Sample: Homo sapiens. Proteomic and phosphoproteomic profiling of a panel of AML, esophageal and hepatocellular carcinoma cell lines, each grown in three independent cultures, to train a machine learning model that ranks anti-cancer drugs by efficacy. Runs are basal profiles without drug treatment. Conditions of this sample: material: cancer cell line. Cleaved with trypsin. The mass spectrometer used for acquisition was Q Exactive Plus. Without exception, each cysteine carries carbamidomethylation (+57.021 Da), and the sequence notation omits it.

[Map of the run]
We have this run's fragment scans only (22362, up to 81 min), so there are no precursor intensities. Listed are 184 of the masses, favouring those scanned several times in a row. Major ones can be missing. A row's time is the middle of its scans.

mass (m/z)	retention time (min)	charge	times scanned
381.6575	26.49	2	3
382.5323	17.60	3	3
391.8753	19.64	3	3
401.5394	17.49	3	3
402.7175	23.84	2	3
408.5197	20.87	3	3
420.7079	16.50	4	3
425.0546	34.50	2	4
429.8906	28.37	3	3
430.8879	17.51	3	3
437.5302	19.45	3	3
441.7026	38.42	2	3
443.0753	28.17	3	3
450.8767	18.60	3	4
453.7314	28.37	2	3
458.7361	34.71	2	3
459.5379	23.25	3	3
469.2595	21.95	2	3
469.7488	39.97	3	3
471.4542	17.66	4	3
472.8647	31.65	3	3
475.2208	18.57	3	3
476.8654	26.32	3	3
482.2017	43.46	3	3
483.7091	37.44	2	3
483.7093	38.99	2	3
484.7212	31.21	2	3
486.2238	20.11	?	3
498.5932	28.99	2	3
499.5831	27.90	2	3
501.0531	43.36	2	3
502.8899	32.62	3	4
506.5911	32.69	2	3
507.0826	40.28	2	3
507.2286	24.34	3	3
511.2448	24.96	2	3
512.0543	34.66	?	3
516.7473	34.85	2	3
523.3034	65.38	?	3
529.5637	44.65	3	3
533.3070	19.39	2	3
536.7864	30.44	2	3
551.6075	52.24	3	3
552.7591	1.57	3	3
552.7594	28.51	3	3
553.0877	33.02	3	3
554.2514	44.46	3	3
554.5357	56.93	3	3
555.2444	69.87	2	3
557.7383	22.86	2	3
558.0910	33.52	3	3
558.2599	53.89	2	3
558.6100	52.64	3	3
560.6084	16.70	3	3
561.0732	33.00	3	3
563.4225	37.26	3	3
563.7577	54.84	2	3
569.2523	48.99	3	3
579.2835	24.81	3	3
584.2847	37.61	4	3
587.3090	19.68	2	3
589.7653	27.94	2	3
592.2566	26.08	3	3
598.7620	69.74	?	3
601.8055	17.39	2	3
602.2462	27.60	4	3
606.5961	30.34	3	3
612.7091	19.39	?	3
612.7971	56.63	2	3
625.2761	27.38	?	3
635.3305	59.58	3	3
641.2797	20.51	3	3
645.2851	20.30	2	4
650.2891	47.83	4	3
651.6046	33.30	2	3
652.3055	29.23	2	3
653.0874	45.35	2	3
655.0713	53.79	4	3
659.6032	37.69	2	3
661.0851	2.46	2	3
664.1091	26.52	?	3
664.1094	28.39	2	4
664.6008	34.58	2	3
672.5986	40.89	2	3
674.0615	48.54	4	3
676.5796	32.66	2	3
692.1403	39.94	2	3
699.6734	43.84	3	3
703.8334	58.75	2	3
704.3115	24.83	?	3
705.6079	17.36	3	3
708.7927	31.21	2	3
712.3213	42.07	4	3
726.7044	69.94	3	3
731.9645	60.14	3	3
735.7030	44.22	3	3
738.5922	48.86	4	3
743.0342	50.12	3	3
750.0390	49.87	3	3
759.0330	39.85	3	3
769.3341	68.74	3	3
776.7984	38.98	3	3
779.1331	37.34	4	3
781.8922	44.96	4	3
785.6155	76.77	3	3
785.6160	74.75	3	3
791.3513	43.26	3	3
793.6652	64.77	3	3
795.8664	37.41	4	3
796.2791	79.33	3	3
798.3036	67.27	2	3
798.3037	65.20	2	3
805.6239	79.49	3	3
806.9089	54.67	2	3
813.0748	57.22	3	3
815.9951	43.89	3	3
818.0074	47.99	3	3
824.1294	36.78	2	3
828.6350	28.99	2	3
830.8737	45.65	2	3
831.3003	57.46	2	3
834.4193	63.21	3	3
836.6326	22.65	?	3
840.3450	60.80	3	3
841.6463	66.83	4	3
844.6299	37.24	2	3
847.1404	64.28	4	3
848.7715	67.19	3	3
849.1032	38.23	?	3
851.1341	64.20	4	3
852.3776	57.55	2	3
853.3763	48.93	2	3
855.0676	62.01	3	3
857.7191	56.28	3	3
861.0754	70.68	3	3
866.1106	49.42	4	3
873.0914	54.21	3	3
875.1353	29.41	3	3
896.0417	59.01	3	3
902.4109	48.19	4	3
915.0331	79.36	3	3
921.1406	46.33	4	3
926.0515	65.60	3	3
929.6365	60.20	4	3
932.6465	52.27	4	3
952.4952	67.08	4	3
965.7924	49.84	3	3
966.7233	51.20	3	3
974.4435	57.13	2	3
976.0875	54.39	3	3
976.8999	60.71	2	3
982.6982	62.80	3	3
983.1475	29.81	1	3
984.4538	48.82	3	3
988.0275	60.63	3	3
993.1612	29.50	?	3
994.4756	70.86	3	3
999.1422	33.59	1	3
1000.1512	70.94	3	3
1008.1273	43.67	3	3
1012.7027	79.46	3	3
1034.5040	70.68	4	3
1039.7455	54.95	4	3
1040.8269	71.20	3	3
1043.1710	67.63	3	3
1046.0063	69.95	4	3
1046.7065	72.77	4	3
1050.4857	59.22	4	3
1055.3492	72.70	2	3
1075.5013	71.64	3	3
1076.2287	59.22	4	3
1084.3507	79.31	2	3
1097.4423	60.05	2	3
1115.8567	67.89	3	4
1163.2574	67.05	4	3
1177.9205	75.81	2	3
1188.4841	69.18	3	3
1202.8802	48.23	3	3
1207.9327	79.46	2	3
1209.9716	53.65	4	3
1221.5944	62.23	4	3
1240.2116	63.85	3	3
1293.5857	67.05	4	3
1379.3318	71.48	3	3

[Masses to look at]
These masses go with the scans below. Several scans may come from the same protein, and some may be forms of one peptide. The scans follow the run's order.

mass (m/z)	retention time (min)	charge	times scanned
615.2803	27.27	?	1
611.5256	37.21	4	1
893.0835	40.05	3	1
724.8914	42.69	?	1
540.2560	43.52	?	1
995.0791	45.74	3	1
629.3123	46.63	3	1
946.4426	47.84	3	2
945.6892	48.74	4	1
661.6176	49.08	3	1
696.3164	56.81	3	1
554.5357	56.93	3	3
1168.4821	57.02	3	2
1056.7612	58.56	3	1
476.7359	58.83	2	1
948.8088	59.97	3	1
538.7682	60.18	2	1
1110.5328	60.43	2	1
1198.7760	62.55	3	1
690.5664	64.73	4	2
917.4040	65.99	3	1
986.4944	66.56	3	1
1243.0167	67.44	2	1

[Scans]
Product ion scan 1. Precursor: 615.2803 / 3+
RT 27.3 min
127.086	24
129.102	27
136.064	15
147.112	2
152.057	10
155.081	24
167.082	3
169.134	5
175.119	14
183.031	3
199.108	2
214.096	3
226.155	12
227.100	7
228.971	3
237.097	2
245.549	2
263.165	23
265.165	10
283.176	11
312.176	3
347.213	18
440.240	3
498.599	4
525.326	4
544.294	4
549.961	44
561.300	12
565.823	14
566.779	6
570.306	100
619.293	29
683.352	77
Matches: {"GPKPEPPGS[+79.9663]GS[+79.9663]PAPPRR": "strong, 90%"}
Protein: G patch domain-containing protein 8 (GPATCH8, Q9UKJ3)
What each peak is: 127.086: a2, 155.081: b2, 175.119: y1, 263.165: y4++, 265.165: b3-H2O, 283.176: b3, 347.213: y6++, 525.326: y4, 619.293: y12-H3PO4++

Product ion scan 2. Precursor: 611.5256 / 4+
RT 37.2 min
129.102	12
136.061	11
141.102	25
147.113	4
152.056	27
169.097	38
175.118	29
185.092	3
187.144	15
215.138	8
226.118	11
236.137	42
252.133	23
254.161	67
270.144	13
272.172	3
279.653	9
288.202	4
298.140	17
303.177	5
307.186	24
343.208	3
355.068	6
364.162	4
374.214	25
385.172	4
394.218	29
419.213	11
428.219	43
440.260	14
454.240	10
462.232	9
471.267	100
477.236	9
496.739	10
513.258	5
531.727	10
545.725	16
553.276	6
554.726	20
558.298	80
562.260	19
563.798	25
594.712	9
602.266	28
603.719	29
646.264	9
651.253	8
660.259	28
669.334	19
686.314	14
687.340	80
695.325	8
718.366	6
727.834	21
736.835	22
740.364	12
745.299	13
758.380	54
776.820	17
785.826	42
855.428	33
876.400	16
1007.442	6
Matches: {"RPAS[+79.9663]PSS[+79.9663]PEHLPATPAESPAQR": "moderate, 70%", "RPAS[+79.9663]PS[+79.9663]SPEHLPATPAESPAQR": "very weak, 20%", "RPASPS[+79.9663]S[+79.9663]PEHLPATPAESPAQR": "very weak, 10%"}
Protein: Sin3 histone deacetylase corepressor complex component SDS3 (SUDS3, Q9H7L9)
What each peak is for the leading candidate: 141.102: internal PA-CO, 169.097: internal PA, 175.118: y1, 185.092: internal PS, 236.137: y4++, 252.133: internal PAT-H2O, 254.161: b2, 270.144: internal PAT, 279.653: y5++, 298.140: internal PAE, 303.177: y2, 307.186: b3-H2O, 364.162: internal PEH, 374.214: y3, 385.172: internal PAES, 394.218: b4-H3PO4, 419.213: y8-H2O++, 428.219: y8++, 454.240: y4-NH3, 471.267: y4, 554.726: b10-H3PO4++, 558.298: y5, 594.712: b10-H2O++, 603.719: b10++, 651.253: b11-H2O++, 660.259: b11++, 669.334: y6-H2O, 687.340: y6, 740.364: y7-H2O, 745.299: b7-H3PO4, 758.380: y7, 785.826: b14-H2O++, 855.428: y8

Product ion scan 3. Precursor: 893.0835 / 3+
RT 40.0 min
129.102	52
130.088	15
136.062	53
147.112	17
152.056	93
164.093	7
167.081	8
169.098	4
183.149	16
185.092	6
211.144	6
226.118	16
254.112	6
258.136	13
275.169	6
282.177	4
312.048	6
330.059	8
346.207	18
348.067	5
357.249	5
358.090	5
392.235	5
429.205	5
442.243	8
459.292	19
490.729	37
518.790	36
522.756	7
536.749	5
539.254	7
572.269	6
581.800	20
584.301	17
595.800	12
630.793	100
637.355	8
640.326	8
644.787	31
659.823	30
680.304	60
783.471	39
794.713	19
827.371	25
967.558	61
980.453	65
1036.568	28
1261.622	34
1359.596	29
Matches: {"T[+79.9663]DSQSVRHSPIAPSS[+79.9663]PSPQVLAQK": "very weak, 35%", "TDSQSVRHS[+79.9663]PIAPSS[+79.9663]PSPQVLAQK": "very weak, 25%", "TDS[+79.9663]QSVRHSPIAPSS[+79.9663]PSPQVLAQK": "very weak, 10%", "TDSQS[+79.9663]VRHSPIAPSS[+79.9663]PSPQVLAQK": "very weak, 5%"}
Protein: Inner centromere protein (INCENP, Q9NQS7), if the peptide is right
What each peak is for the leading candidate: 129.102: y1-H2O, 130.088: y1-NH3, 147.112: y1, 167.081: internal SP-H2O, 169.098: internal AP, 183.149: internal PI-CO, 185.092: internal SP, 211.144: internal PI, 226.118: internal PQ, 275.169: y2, 346.207: y3, 392.235: y7++, 459.292: y4, 490.729: b9-H3PO4++, 518.790: y10-H3PO4++, 539.254: b10-H3PO4++, 595.800: b11-H3PO4++, 644.787: b11++, 659.823: y12++, 680.304: b12++, 783.471: y7, 967.558: y9, 980.453: b9-H3PO4, 1036.568: y10-H3PO4, 1261.622: b12-H3PO4, 1359.596: b12

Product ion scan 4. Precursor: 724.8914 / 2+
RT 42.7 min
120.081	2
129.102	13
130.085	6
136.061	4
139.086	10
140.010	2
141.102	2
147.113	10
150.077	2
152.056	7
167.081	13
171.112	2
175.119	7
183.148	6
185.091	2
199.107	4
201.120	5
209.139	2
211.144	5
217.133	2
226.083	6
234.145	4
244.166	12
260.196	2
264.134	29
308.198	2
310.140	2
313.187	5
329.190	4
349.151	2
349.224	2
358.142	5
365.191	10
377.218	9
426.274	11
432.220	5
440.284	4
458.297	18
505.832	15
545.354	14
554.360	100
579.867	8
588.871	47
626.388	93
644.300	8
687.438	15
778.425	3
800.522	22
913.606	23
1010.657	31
Matches: {"SSS[+79.9663]PPILTKPTLK": "strong, 95%"}
Protein: Histone acetyltransferase KAT6A (KAT6A, Q92794)
What each peak is: 129.102: y1-H2O, 130.085: y1-NH3, 147.113: y1, 171.112: internal PT-CO, 183.148: internal PI-CO, 199.107: internal PT, 211.144: internal PI, 260.196: y2, 308.198: internal PPI, 440.284: y4-H2O, 458.297: y4, 505.832: y9++, 545.354: y10-H2O++, 554.360: y10++, 588.871: y11-H3PO4++, 687.438: y6, 800.522: y7, 913.606: y8, 1010.657: y9

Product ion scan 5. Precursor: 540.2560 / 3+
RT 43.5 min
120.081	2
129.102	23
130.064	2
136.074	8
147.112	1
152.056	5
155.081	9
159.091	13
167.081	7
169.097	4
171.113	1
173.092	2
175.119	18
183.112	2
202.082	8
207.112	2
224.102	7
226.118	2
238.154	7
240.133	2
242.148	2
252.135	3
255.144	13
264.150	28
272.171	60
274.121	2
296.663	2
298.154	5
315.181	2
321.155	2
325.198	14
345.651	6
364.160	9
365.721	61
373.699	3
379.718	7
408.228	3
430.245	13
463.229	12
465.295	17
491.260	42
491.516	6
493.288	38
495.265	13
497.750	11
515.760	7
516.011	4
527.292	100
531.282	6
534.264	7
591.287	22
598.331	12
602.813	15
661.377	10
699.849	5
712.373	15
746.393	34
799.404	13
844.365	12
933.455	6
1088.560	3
Matches: {"SS[+79.9663]PGAVAGLSNAPGTPR": "moderate, 65%", "S[+79.9663]SPGAVAGLSNAPGTPR": "very weak, 25%"}
Protein: Single-stranded DNA-binding protein 4 (SSBP4, Q9BWG4)
What each peak is for the leading candidate: 175.119: y1, 207.112: y4-NH3++, 226.118: internal PGA, 242.148: internal AVA, 255.144: y2-NH3, 264.150: y5++, 272.171: y2, 527.292: y5, 598.331: y6, 712.373: y7, 799.404: y8

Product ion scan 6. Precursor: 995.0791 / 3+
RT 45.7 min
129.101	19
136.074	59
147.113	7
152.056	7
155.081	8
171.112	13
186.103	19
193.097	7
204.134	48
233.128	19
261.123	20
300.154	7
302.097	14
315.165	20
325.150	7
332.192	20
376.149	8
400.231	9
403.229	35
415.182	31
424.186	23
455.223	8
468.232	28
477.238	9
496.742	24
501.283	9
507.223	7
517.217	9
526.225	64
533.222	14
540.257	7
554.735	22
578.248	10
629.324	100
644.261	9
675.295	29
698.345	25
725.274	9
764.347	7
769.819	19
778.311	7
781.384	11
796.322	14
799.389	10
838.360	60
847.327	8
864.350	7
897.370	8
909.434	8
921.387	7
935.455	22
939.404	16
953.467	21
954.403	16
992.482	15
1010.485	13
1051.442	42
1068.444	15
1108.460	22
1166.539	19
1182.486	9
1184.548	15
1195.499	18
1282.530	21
Matches: {"LGEDPYYTENGGGQGYSSGPGTS[+79.9663]PEAQGK": "very strong, 99%"}
Protein: Hematopoietic progenitor cell antigen CD34 (CD34, P28906)
What each peak is: 129.101: y1-H2O, 136.074: Imm-Y, 147.113: y1, 155.081: internal GP, 171.112: b2, 204.134: y2, 233.128: internal PY-CO, 261.123: internal PY, 300.154: b3, 302.097: internal GED, 315.165: y6++, 332.192: y3, 376.149: internal DPY, 403.229: y4, 415.182: b4, 424.186: internal PYY, 477.238: y10-H3PO4++, 517.217: y10-H2O++, 526.225: y10++, 554.735: y11++, 629.324: y6, 675.295: b6, 698.345: y7-H3PO4, 778.311: y7-H2O, 796.322: y7, 799.389: y8-H3PO4, 838.360: b7, 864.350: y18-NH3++, 897.370: y8, 921.387: b8-H2O, 939.404: b8, 953.467: y10-H3PO4, 1010.485: y11-H3PO4, 1051.442: y10, 1068.444: b9, 1108.460: y11, 1182.486: b10, 1184.548: y13-H3PO4, 1195.499: y12, 1282.530: y13

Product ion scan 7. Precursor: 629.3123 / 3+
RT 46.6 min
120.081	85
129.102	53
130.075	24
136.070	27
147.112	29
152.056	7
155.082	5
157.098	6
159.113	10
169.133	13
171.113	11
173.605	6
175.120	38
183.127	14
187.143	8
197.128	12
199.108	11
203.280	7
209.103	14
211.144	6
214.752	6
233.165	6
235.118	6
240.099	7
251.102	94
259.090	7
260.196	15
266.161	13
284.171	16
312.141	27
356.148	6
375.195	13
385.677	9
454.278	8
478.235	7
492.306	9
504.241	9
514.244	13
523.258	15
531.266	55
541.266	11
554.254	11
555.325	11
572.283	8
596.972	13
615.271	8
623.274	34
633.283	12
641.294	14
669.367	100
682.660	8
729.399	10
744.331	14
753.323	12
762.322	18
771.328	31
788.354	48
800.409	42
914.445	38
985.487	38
Matches: {"PTGPSNSFLANMGGTVAHK": "very strong, 99%"}
Protein: Splicing factor 45 (RBM17, Q96I25)
What each peak is: 120.081: Imm-F, 129.102: y1-H2O, 147.112: y1, 155.082: internal GP, 171.113: a2, 199.108: b2, 209.103: internal AH, 266.161: y2-H2O, 284.171: y2, 454.278: y4, 541.266: y11-NH3++, 554.254: b6, 555.325: y5, 623.274: b7-H2O, 641.294: b7, 669.367: y7, 771.328: b8-NH3, 788.354: b8, 800.409: y8, 914.445: y9, 985.487: y10

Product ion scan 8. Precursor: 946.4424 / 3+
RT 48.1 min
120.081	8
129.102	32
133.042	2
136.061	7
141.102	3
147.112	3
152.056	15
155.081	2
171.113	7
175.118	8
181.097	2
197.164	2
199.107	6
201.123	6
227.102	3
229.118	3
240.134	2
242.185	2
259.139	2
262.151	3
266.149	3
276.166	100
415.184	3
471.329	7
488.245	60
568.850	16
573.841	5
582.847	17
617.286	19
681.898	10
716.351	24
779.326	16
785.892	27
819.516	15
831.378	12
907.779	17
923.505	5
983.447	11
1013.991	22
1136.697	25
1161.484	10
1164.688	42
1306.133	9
Matches: {"KLGPGRPLPTFPTSECTS[+79.9663]DVEPDTR": "moderate, 65%", "KLGPGRPLPTFPTSECT[+79.9663]SDVEPDTR": "very weak, 25%", "KLGPGRPLPTFPTS[+79.9663]ECTSDVEPDTR": "very weak, 5%"}
Protein: ATP-dependent RNA helicase DDX54 (DDX54, Q8TDD1)
What each peak is for the leading candidate: 120.081: Imm-F, 133.042: Imm-C(cam), 141.102: b3-H2O++, 155.081: internal GP, 171.113: internal LG, 175.118: y1, 181.097: internal PT-H2O, 199.107: internal PT, 201.123: internal VE-CO, 227.102: internal EP, 229.118: internal VE, 242.185: b2, 259.139: y2-NH3, 276.166: y2, 415.184: internal PTSE, 488.245: y4, 573.841: b11-H2O++, 582.847: b11++, 617.286: y5, 681.898: b13++, 716.351: y6, 819.516: b8, 831.378: y7, 1136.697: a11, 1161.484: y10-H3PO4, 1164.688: b11, 1306.133: y24-H3PO4++

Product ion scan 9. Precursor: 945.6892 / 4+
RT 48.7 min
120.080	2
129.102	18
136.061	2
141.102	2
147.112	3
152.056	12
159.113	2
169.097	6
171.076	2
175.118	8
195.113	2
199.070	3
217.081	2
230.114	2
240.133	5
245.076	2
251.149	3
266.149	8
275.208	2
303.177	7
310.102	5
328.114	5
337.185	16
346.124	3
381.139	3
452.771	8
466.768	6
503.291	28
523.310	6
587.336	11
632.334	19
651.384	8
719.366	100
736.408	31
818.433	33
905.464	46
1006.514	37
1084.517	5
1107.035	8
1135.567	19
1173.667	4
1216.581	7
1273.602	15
Matches: {"KTQQLHPVLQKPSVFGNDS[+79.9663]DDDDETSVSESLQR": "weak, 45%", "KTQQLHPVLQKPS[+79.9663]VFGNDSDDDDETSVSESLQR": "weak, 45%"}
Protein: Nuclear speckle splicing regulatory protein 1 (NSRP1, Q9H0G5)
What each peak is for the leading candidate: 120.080: Imm-F, 175.118: y1, 199.070: internal SE-H2O, 217.081: internal SE, 230.114: internal TQ, 245.076: internal DE, 251.149: internal LH, 303.177: y2, 328.114: internal DET-H2O, 346.124: internal DET, 466.768: b8++, 503.291: y4, 523.310: b9++, 587.336: b10++, 632.334: y5, 651.384: b11++, 719.366: y6, 736.408: b6, 818.433: y7, 905.464: y8, 1006.514: y9, 1084.517: b19-NH3++, 1173.667: b10, 1216.581: b22-H3PO4++

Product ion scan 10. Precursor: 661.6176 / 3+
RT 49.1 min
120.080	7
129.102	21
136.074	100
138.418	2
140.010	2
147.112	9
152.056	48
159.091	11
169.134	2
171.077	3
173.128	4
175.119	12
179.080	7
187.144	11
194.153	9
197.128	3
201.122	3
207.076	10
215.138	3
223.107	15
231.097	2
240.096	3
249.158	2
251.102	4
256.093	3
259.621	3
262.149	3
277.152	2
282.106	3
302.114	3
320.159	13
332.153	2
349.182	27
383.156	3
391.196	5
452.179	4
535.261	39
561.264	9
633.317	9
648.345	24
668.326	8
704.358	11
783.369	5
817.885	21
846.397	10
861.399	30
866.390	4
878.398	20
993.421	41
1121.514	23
Matches: {"YSS[+79.9663]TETLKDDDLWSSR": "strong, 90%", "YSST[+79.9663]ETLKDDDLWSSR": "very weak, 10%"}
Protein: Rho guanine nucleotide exchange factor 17 (ARHGEF17, Q96PE2)
What each peak is for the leading candidate: 136.074: Imm-Y, 159.091: Imm-W, 175.119: y1, 187.144: internal TL-CO, 197.128: internal TL-H2O, 215.138: internal TL, 223.107: a2, 231.097: internal TE, 251.102: b2, 259.621: y4-NH3++, 262.149: y2, 332.153: y3-NH3, 349.182: y3, 535.261: y4, 561.264: y9++, 648.345: y5, 668.326: y11++, 783.369: y13++, 817.885: y14-H3PO4++, 861.399: y15-H3PO4++, 878.398: y7, 993.421: y8, 1121.514: y9

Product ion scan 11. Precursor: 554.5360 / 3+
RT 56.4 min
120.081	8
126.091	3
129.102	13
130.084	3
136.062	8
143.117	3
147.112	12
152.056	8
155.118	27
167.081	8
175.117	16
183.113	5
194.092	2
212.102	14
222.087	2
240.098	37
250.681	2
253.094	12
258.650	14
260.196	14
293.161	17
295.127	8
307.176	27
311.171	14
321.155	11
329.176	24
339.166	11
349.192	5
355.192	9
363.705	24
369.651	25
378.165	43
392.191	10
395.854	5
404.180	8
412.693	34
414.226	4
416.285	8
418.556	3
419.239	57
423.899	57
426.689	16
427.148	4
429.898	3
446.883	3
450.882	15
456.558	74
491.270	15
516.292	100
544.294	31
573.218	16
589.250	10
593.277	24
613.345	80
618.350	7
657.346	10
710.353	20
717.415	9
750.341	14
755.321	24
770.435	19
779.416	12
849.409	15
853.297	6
Matches: not identified

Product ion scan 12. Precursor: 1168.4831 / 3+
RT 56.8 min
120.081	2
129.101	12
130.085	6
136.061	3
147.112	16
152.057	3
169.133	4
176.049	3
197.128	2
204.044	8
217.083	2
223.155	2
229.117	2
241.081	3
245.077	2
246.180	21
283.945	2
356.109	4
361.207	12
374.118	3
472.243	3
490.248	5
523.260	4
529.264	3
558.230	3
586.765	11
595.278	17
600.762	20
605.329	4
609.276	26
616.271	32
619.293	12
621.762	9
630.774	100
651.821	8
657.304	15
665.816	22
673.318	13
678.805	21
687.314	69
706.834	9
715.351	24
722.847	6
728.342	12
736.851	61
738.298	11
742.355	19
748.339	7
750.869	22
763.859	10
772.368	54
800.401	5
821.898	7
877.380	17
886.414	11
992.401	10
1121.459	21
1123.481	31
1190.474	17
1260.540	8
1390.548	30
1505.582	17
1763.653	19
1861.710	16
Matches: no confident match

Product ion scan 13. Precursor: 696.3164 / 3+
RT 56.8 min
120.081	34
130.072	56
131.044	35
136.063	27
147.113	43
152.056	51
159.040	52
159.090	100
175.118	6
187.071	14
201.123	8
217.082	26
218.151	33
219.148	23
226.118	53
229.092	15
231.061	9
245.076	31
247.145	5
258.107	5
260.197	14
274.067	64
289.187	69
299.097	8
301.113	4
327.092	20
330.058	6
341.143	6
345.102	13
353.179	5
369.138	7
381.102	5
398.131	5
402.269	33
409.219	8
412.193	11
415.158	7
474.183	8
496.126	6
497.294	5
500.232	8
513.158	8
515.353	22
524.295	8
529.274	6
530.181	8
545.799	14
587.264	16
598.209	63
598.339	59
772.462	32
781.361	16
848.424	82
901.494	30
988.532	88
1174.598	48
Matches: {"[+43.0058]-DDANNDPQWSEEQLIAAK": "strong, 90%"}
Protein: Bifunctional phosphoribosylaminoimidazole carboxylase/phosphoribosylaminoimidazole succinocarboxamide synthetase (PAICS, P22234)
What each peak is: 131.044: a1, 147.113: y1, 159.040: b1, 159.090: Imm-W, 187.071: internal DA, 201.123: y2-NH3, 217.082: internal SE, 218.151: y2, 226.118: internal PQ, 229.092: internal NN, 258.107: internal EQ, 274.067: b2, 289.187: y3, 301.113: internal DAN, 327.092: b3-H2O, 341.143: internal DPQ, 345.102: b3, 402.269: y4, 415.158: internal DANN, 474.183: internal SEEQ, 500.232: internal EEQL, 515.353: y5, 772.462: y7, 901.494: y8, 988.532: y9, 1174.598: y10

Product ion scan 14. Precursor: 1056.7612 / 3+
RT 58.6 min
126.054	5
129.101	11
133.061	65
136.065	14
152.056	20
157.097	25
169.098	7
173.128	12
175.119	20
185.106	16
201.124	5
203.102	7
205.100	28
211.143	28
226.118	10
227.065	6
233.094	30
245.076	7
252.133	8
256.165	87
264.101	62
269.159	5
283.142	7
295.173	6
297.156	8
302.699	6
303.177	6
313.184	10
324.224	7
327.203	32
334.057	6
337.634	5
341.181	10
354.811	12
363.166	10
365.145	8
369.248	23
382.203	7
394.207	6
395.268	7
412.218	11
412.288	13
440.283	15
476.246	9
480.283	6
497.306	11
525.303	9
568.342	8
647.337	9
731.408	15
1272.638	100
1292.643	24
Matches: {"AALLAQYADVTDEEDEADEKDDS[+79.9663]GATTMN": "weak, 55%", "AALLAQYADVT[+79.9663]DEEDEADEKDDSGATTMN": "very weak, 20%", "AALLAQYADVTDEEDEADEKDDSGAT[+79.9663]TMN": "very weak, 10%"}
Protein: Coiled-coil domain-containing protein 43 (CCDC43, Q96MW1)
What each peak is for the leading candidate: 133.061: y1, 256.165: b3, 264.101: y2, 313.184: internal LAQ, 363.166: internal AQY, 365.145: y3, 369.248: b4, 412.288: a5, 440.283: b5, 476.246: internal LAQY, 568.342: b6, 731.408: b7

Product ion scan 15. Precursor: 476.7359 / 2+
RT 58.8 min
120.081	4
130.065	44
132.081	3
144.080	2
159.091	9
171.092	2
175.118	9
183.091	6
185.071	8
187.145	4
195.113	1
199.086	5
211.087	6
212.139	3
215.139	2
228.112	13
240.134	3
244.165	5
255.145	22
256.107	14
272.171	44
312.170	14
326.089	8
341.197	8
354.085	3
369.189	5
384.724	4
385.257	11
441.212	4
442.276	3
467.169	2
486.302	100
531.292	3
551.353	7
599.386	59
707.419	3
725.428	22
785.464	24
Matches: {"S[+79.9663]WITIPR": "very strong, 99%"}
Protein: Centromere protein C (CENPC, Q03188)
What each peak is: 159.091: Imm-W, 175.118: y1, 187.145: internal IT-CO, 215.139: internal IT, 255.145: y2-NH3, 256.107: b2-H3PO4, 272.171: y2, 326.089: a2, 354.085: b2, 369.189: b3-H3PO4, 384.724: y6-NH3++, 385.257: y3, 467.169: b3, 486.302: y4, 599.386: y5, 785.464: y6

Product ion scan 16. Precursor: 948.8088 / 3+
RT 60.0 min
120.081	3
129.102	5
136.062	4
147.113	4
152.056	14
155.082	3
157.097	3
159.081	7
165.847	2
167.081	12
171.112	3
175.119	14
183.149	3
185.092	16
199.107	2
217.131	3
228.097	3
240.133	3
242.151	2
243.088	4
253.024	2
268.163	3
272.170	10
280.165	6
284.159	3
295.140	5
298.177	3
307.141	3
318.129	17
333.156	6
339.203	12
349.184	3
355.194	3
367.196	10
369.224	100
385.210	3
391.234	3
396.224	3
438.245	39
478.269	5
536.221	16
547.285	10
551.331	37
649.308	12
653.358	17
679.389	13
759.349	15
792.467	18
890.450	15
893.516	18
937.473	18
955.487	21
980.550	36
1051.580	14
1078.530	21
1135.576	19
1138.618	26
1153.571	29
Matches: {"ASVGPLQSGASPTPSISASASTLQLS[+79.9663]PPR": "very strong, 99%"}
Protein: Zinc finger protein 280D (ZNF280D, Q6N043)
What each peak is: 129.102: internal VG-CO, 155.082: internal GP, 157.097: internal VG, 167.081: internal SP-H2O, 171.112: internal PT-CO, 175.119: y1, 185.092: internal SP, 199.107: internal PT, 240.133: b3-H2O, 242.151: internal LQ, 268.163: internal GPL, 272.170: y2, 280.165: internal PSI-H2O, 298.177: internal PSI, 339.203: internal PLQ, 369.224: y3, 385.210: internal PSIS, 396.224: internal GPLQ, 438.245: y4-H3PO4, 536.221: y4, 551.331: y5-H3PO4, 649.308: y5, 653.358: b7, 679.389: y6-H3PO4, 759.349: y6-H2O, 792.467: y7-H3PO4, 890.450: y7, 893.516: y8-H3PO4, 937.473: b11-H2O, 955.487: b11, 980.550: y9-H3PO4, 1051.580: y10-H3PO4, 1078.530: y9, 1135.576: b13-H2O, 1138.618: y11-H3PO4, 1153.571: b13

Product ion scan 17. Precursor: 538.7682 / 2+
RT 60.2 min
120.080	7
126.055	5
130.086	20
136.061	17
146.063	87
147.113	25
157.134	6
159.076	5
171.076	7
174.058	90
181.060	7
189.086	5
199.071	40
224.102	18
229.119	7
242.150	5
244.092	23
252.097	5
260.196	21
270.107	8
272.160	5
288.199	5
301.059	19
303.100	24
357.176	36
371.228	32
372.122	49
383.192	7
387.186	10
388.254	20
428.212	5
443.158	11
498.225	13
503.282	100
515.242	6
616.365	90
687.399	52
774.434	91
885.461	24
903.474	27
Matches: not identified

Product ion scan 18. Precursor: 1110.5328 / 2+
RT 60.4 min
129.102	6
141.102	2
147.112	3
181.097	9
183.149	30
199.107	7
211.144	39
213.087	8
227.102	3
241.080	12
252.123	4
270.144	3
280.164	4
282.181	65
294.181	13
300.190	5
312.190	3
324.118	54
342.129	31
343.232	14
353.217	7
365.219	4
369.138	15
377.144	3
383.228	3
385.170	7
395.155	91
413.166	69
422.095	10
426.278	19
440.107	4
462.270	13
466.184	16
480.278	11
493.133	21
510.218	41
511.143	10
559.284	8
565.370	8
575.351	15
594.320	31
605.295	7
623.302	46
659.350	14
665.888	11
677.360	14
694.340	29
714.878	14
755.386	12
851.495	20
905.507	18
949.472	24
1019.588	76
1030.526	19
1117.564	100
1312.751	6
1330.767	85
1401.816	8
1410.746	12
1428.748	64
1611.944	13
Matches: {"[+42.0106]-S[+79.9663]ETAPLAPTIPAPAEKT[+79.9663]PVK": "very strong, 98%"}
Protein: Histone H1.3 (H1-3, P16402)
What each peak is: 129.102: y1-H2O, 147.112: y1, 181.097: internal PT-H2O, 183.149: internal PL-CO, 199.107: internal PT, 211.144: internal PL, 241.080: b2-H3PO4, 270.144: internal TAP, 282.181: internal APL, 294.181: internal PTI-H2O, 312.190: internal PTI, 342.129: b3-H3PO4, 343.232: y3, 353.217: internal APLA, 383.228: internal TAPL, 413.166: b4-H3PO4, 422.095: b3-H2O, 440.107: b3, 480.278: internal PLAPT, 493.133: b4-H2O, 510.218: b5-H3PO4, 511.143: b4, 559.284: y10++, 594.320: internal PAPAEK, 623.302: b6-H3PO4, 665.888: y13-H3PO4++, 694.340: b7-H3PO4, 714.878: y13++, 851.495: y8-H3PO4, 949.472: y8, 1019.588: y10-H3PO4, 1117.564: y10, 1330.767: y13-H3PO4, 1401.816: y14-H3PO4, 1410.746: y13-H2O, 1428.748: y13, 1611.944: y16-H3PO4

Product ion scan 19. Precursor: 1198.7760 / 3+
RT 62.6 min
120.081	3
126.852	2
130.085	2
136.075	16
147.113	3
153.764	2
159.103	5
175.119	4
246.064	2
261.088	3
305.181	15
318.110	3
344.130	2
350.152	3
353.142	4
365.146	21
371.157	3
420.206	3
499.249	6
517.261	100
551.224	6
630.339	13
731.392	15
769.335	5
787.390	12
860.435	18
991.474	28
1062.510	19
Matches: {"NSYWQCS[+79.9663]ECDQAGSSDMEADMAMETLPDGTK": "very weak, 30%", "NSYWQCSECDQAGSS[+79.9663]DMEADMAMETLPDGTK": "very weak, 30%", "NSYWQCSECDQAGS[+79.9663]SDMEADMAMETLPDGTK": "very weak, 30%"}
Protein: PHD finger protein 14 (PHF14, O94880)
What each peak is for the leading candidate: 130.085: y1-NH3, 136.075: Imm-Y, 147.113: y1, 261.088: internal ME, 305.181: y3, 318.110: internal ADM, 350.152: internal YW, 365.146: b3, 371.157: internal PDGT, 420.206: y4, 499.249: y5-H2O, 517.261: y5, 551.224: b4, 630.339: y6, 731.392: y7, 860.435: y8, 991.474: y9, 1062.510: y10

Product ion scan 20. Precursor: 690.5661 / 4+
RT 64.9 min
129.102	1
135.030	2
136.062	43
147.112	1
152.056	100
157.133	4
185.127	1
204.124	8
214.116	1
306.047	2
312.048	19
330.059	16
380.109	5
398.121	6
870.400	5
Matches: {"AAAAAAAATMALAAPSS[+79.9663]PTPES[+79.9663]PTMLTK": "very weak, 15%", "AAAAAAAATMALAAPSSPT[+79.9663]PES[+79.9663]PTMLTK": "very weak, 10%", "AAAAAAAATMALAAPSS[+79.9663]PT[+79.9663]PESPTMLTK": "very weak, 5%"}
Protein: Inner centromere protein (INCENP, Q9NQS7), if the peptide is right
What each peak is for the leading candidate: 129.102: y1-H2O, 147.112: y1, 214.116: b3

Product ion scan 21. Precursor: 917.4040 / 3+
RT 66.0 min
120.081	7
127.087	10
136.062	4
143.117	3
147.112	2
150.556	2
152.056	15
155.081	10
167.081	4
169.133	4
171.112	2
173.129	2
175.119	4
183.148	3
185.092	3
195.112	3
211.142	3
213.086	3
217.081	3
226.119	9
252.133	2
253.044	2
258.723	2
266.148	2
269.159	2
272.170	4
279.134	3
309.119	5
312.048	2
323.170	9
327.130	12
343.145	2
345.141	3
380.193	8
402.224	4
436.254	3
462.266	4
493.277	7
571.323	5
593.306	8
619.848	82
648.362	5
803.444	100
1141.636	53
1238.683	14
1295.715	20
Matches: {"ESQMT[+79.9663]PSHGGS[+79.9663]PVGPPQLPIMSSLR": "moderate, 70%", "ESQMTPS[+79.9663]HGGS[+79.9663]PVGPPQLPIMSSLR": "very weak, 10%", "ESQMT[+79.9663]PS[+79.9663]HGGSPVGPPQLPIMSSLR": "very weak, 5%"}
Protein: Peregrin (BRPF1, P55201)
What each peak is for the leading candidate: 127.087: internal GP-CO, 155.081: internal GP, 167.081: internal PS-H2O, 175.119: y1, 183.148: internal LP-CO, 185.092: internal PS, 195.112: internal PP, 211.142: internal LP, 217.081: b2, 226.119: internal PQ, 252.133: internal GPP, 323.170: internal PPQ, 327.130: b3-H2O, 345.141: b3, 380.193: internal GPPQ, 402.224: y7++, 436.254: internal PPQL, 462.266: y4, 571.323: y10++, 593.306: y5, 619.848: y11++, 648.362: y12++, 803.444: y7, 1141.636: y10, 1238.683: y11, 1295.715: y12

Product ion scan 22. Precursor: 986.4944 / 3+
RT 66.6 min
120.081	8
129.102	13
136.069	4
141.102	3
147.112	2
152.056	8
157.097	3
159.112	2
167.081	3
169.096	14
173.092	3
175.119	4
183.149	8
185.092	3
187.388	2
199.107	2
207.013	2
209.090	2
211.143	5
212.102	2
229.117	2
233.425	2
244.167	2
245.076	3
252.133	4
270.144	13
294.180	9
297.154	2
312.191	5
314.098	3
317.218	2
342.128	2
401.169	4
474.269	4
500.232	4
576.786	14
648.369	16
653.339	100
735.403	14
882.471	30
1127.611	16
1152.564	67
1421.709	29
Matches: no confident match

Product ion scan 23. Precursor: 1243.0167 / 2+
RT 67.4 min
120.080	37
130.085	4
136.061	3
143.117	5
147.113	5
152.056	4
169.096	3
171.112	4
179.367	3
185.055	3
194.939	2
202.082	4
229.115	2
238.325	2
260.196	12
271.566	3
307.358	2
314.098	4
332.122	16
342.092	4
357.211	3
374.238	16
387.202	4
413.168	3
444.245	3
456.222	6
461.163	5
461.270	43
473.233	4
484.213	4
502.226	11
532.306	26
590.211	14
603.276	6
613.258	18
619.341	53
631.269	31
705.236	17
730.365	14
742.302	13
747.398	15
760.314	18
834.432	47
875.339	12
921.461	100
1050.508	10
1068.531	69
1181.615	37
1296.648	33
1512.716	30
Matches: {"GLFS[+79.9663]DEEDSEDLFSSQSASNLK": "very strong, 99%"}
Protein: WASH complex subunit 2C (WASHC2C, Q9Y4E1)
What each peak is: 120.080: Imm-F, 130.085: y1-NH3, 143.117: a2, 147.113: y1, 171.112: b2, 202.082: internal SN, 260.196: y2, 357.211: y3-NH3, 374.238: y3, 387.202: b4-H3PO4, 444.245: y4-NH3, 461.270: y4, 502.226: b5-H3PO4, 532.306: y5, 619.341: y6, 631.269: b6-H3PO4, 730.365: y7-NH3, 747.398: y7, 760.314: b7-H3PO4, 834.432: y8, 875.339: b8-H3PO4, 921.461: y9, 1068.531: y10, 1181.615: y11, 1296.648: y12, 1512.716: y14

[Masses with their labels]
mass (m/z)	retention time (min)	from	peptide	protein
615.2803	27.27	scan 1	GPKPEPPGS[+79.9663]GS[+79.9663]PAPPRR	GPATCH8
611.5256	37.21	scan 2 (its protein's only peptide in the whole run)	RPAS[+79.9663]PSS[+79.9663]PEHLPATPAESPAQR (site uncertain)	SUDS3 (rests on one peptide)
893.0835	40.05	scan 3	T[+79.9663]DSQSVRHSPIAPSS[+79.9663]PSPQVLAQK (only a guess)	INCENP, if the peptide is right
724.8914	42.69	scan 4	SSS[+79.9663]PPILTKPTLK	KAT6A
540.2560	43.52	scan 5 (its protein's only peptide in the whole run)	SS[+79.9663]PGAVAGLSNAPGTPR (site uncertain)	SSBP4 (rests on one peptide)
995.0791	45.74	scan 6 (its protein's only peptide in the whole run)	LGEDPYYTENGGGQGYSSGPGTS[+79.9663]PEAQGK	CD34 (rests on one peptide)
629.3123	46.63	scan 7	PTGPSNSFLANMGGTVAHK	RBM17
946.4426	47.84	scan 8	KLGPGRPLPTFPTSECTS[+79.9663]DVEPDTR (site uncertain)	DDX54
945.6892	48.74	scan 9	KTQQLHPVLQKPSVFGNDS[+79.9663]DDDDETSVSESLQR (site uncertain)	NSRP1
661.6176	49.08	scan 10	YSS[+79.9663]TETLKDDDLWSSR (site uncertain)	ARHGEF17
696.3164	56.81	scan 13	[+43.0058]-DDANNDPQWSEEQLIAAK	PAICS
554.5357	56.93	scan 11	unknown	-
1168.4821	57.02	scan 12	unknown	-
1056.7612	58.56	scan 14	AALLAQYADVTDEEDEADEKDDS[+79.9663]GATTMN (site uncertain)	CCDC43
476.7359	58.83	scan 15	S[+79.9663]WITIPR	CENPC
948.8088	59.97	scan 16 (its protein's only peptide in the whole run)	ASVGPLQSGASPTPSISASASTLQLS[+79.9663]PPR	ZNF280D (rests on one peptide)
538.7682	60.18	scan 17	unknown	-
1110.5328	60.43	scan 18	[+42.0106]-S[+79.9663]ETAPLAPTIPAPAEKT[+79.9663]PVK	H1-3
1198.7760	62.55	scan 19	NSYWQCS[+79.9663]ECDQAGSSDMEADMAMETLPDGTK (site uncertain)	PHF14
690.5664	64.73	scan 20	AAAAAAAATMALAAPSS[+79.9663]PTPES[+79.9663]PTMLTK (only a guess)	INCENP, if the peptide is right
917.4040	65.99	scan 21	ESQMT[+79.9663]PSHGGS[+79.9663]PVGPPQLPIMSSLR (site uncertain)	BRPF1
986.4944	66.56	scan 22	unknown	-
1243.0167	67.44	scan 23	GLFS[+79.9663]DEEDSEDLFSSQSASNLK	WASHC2C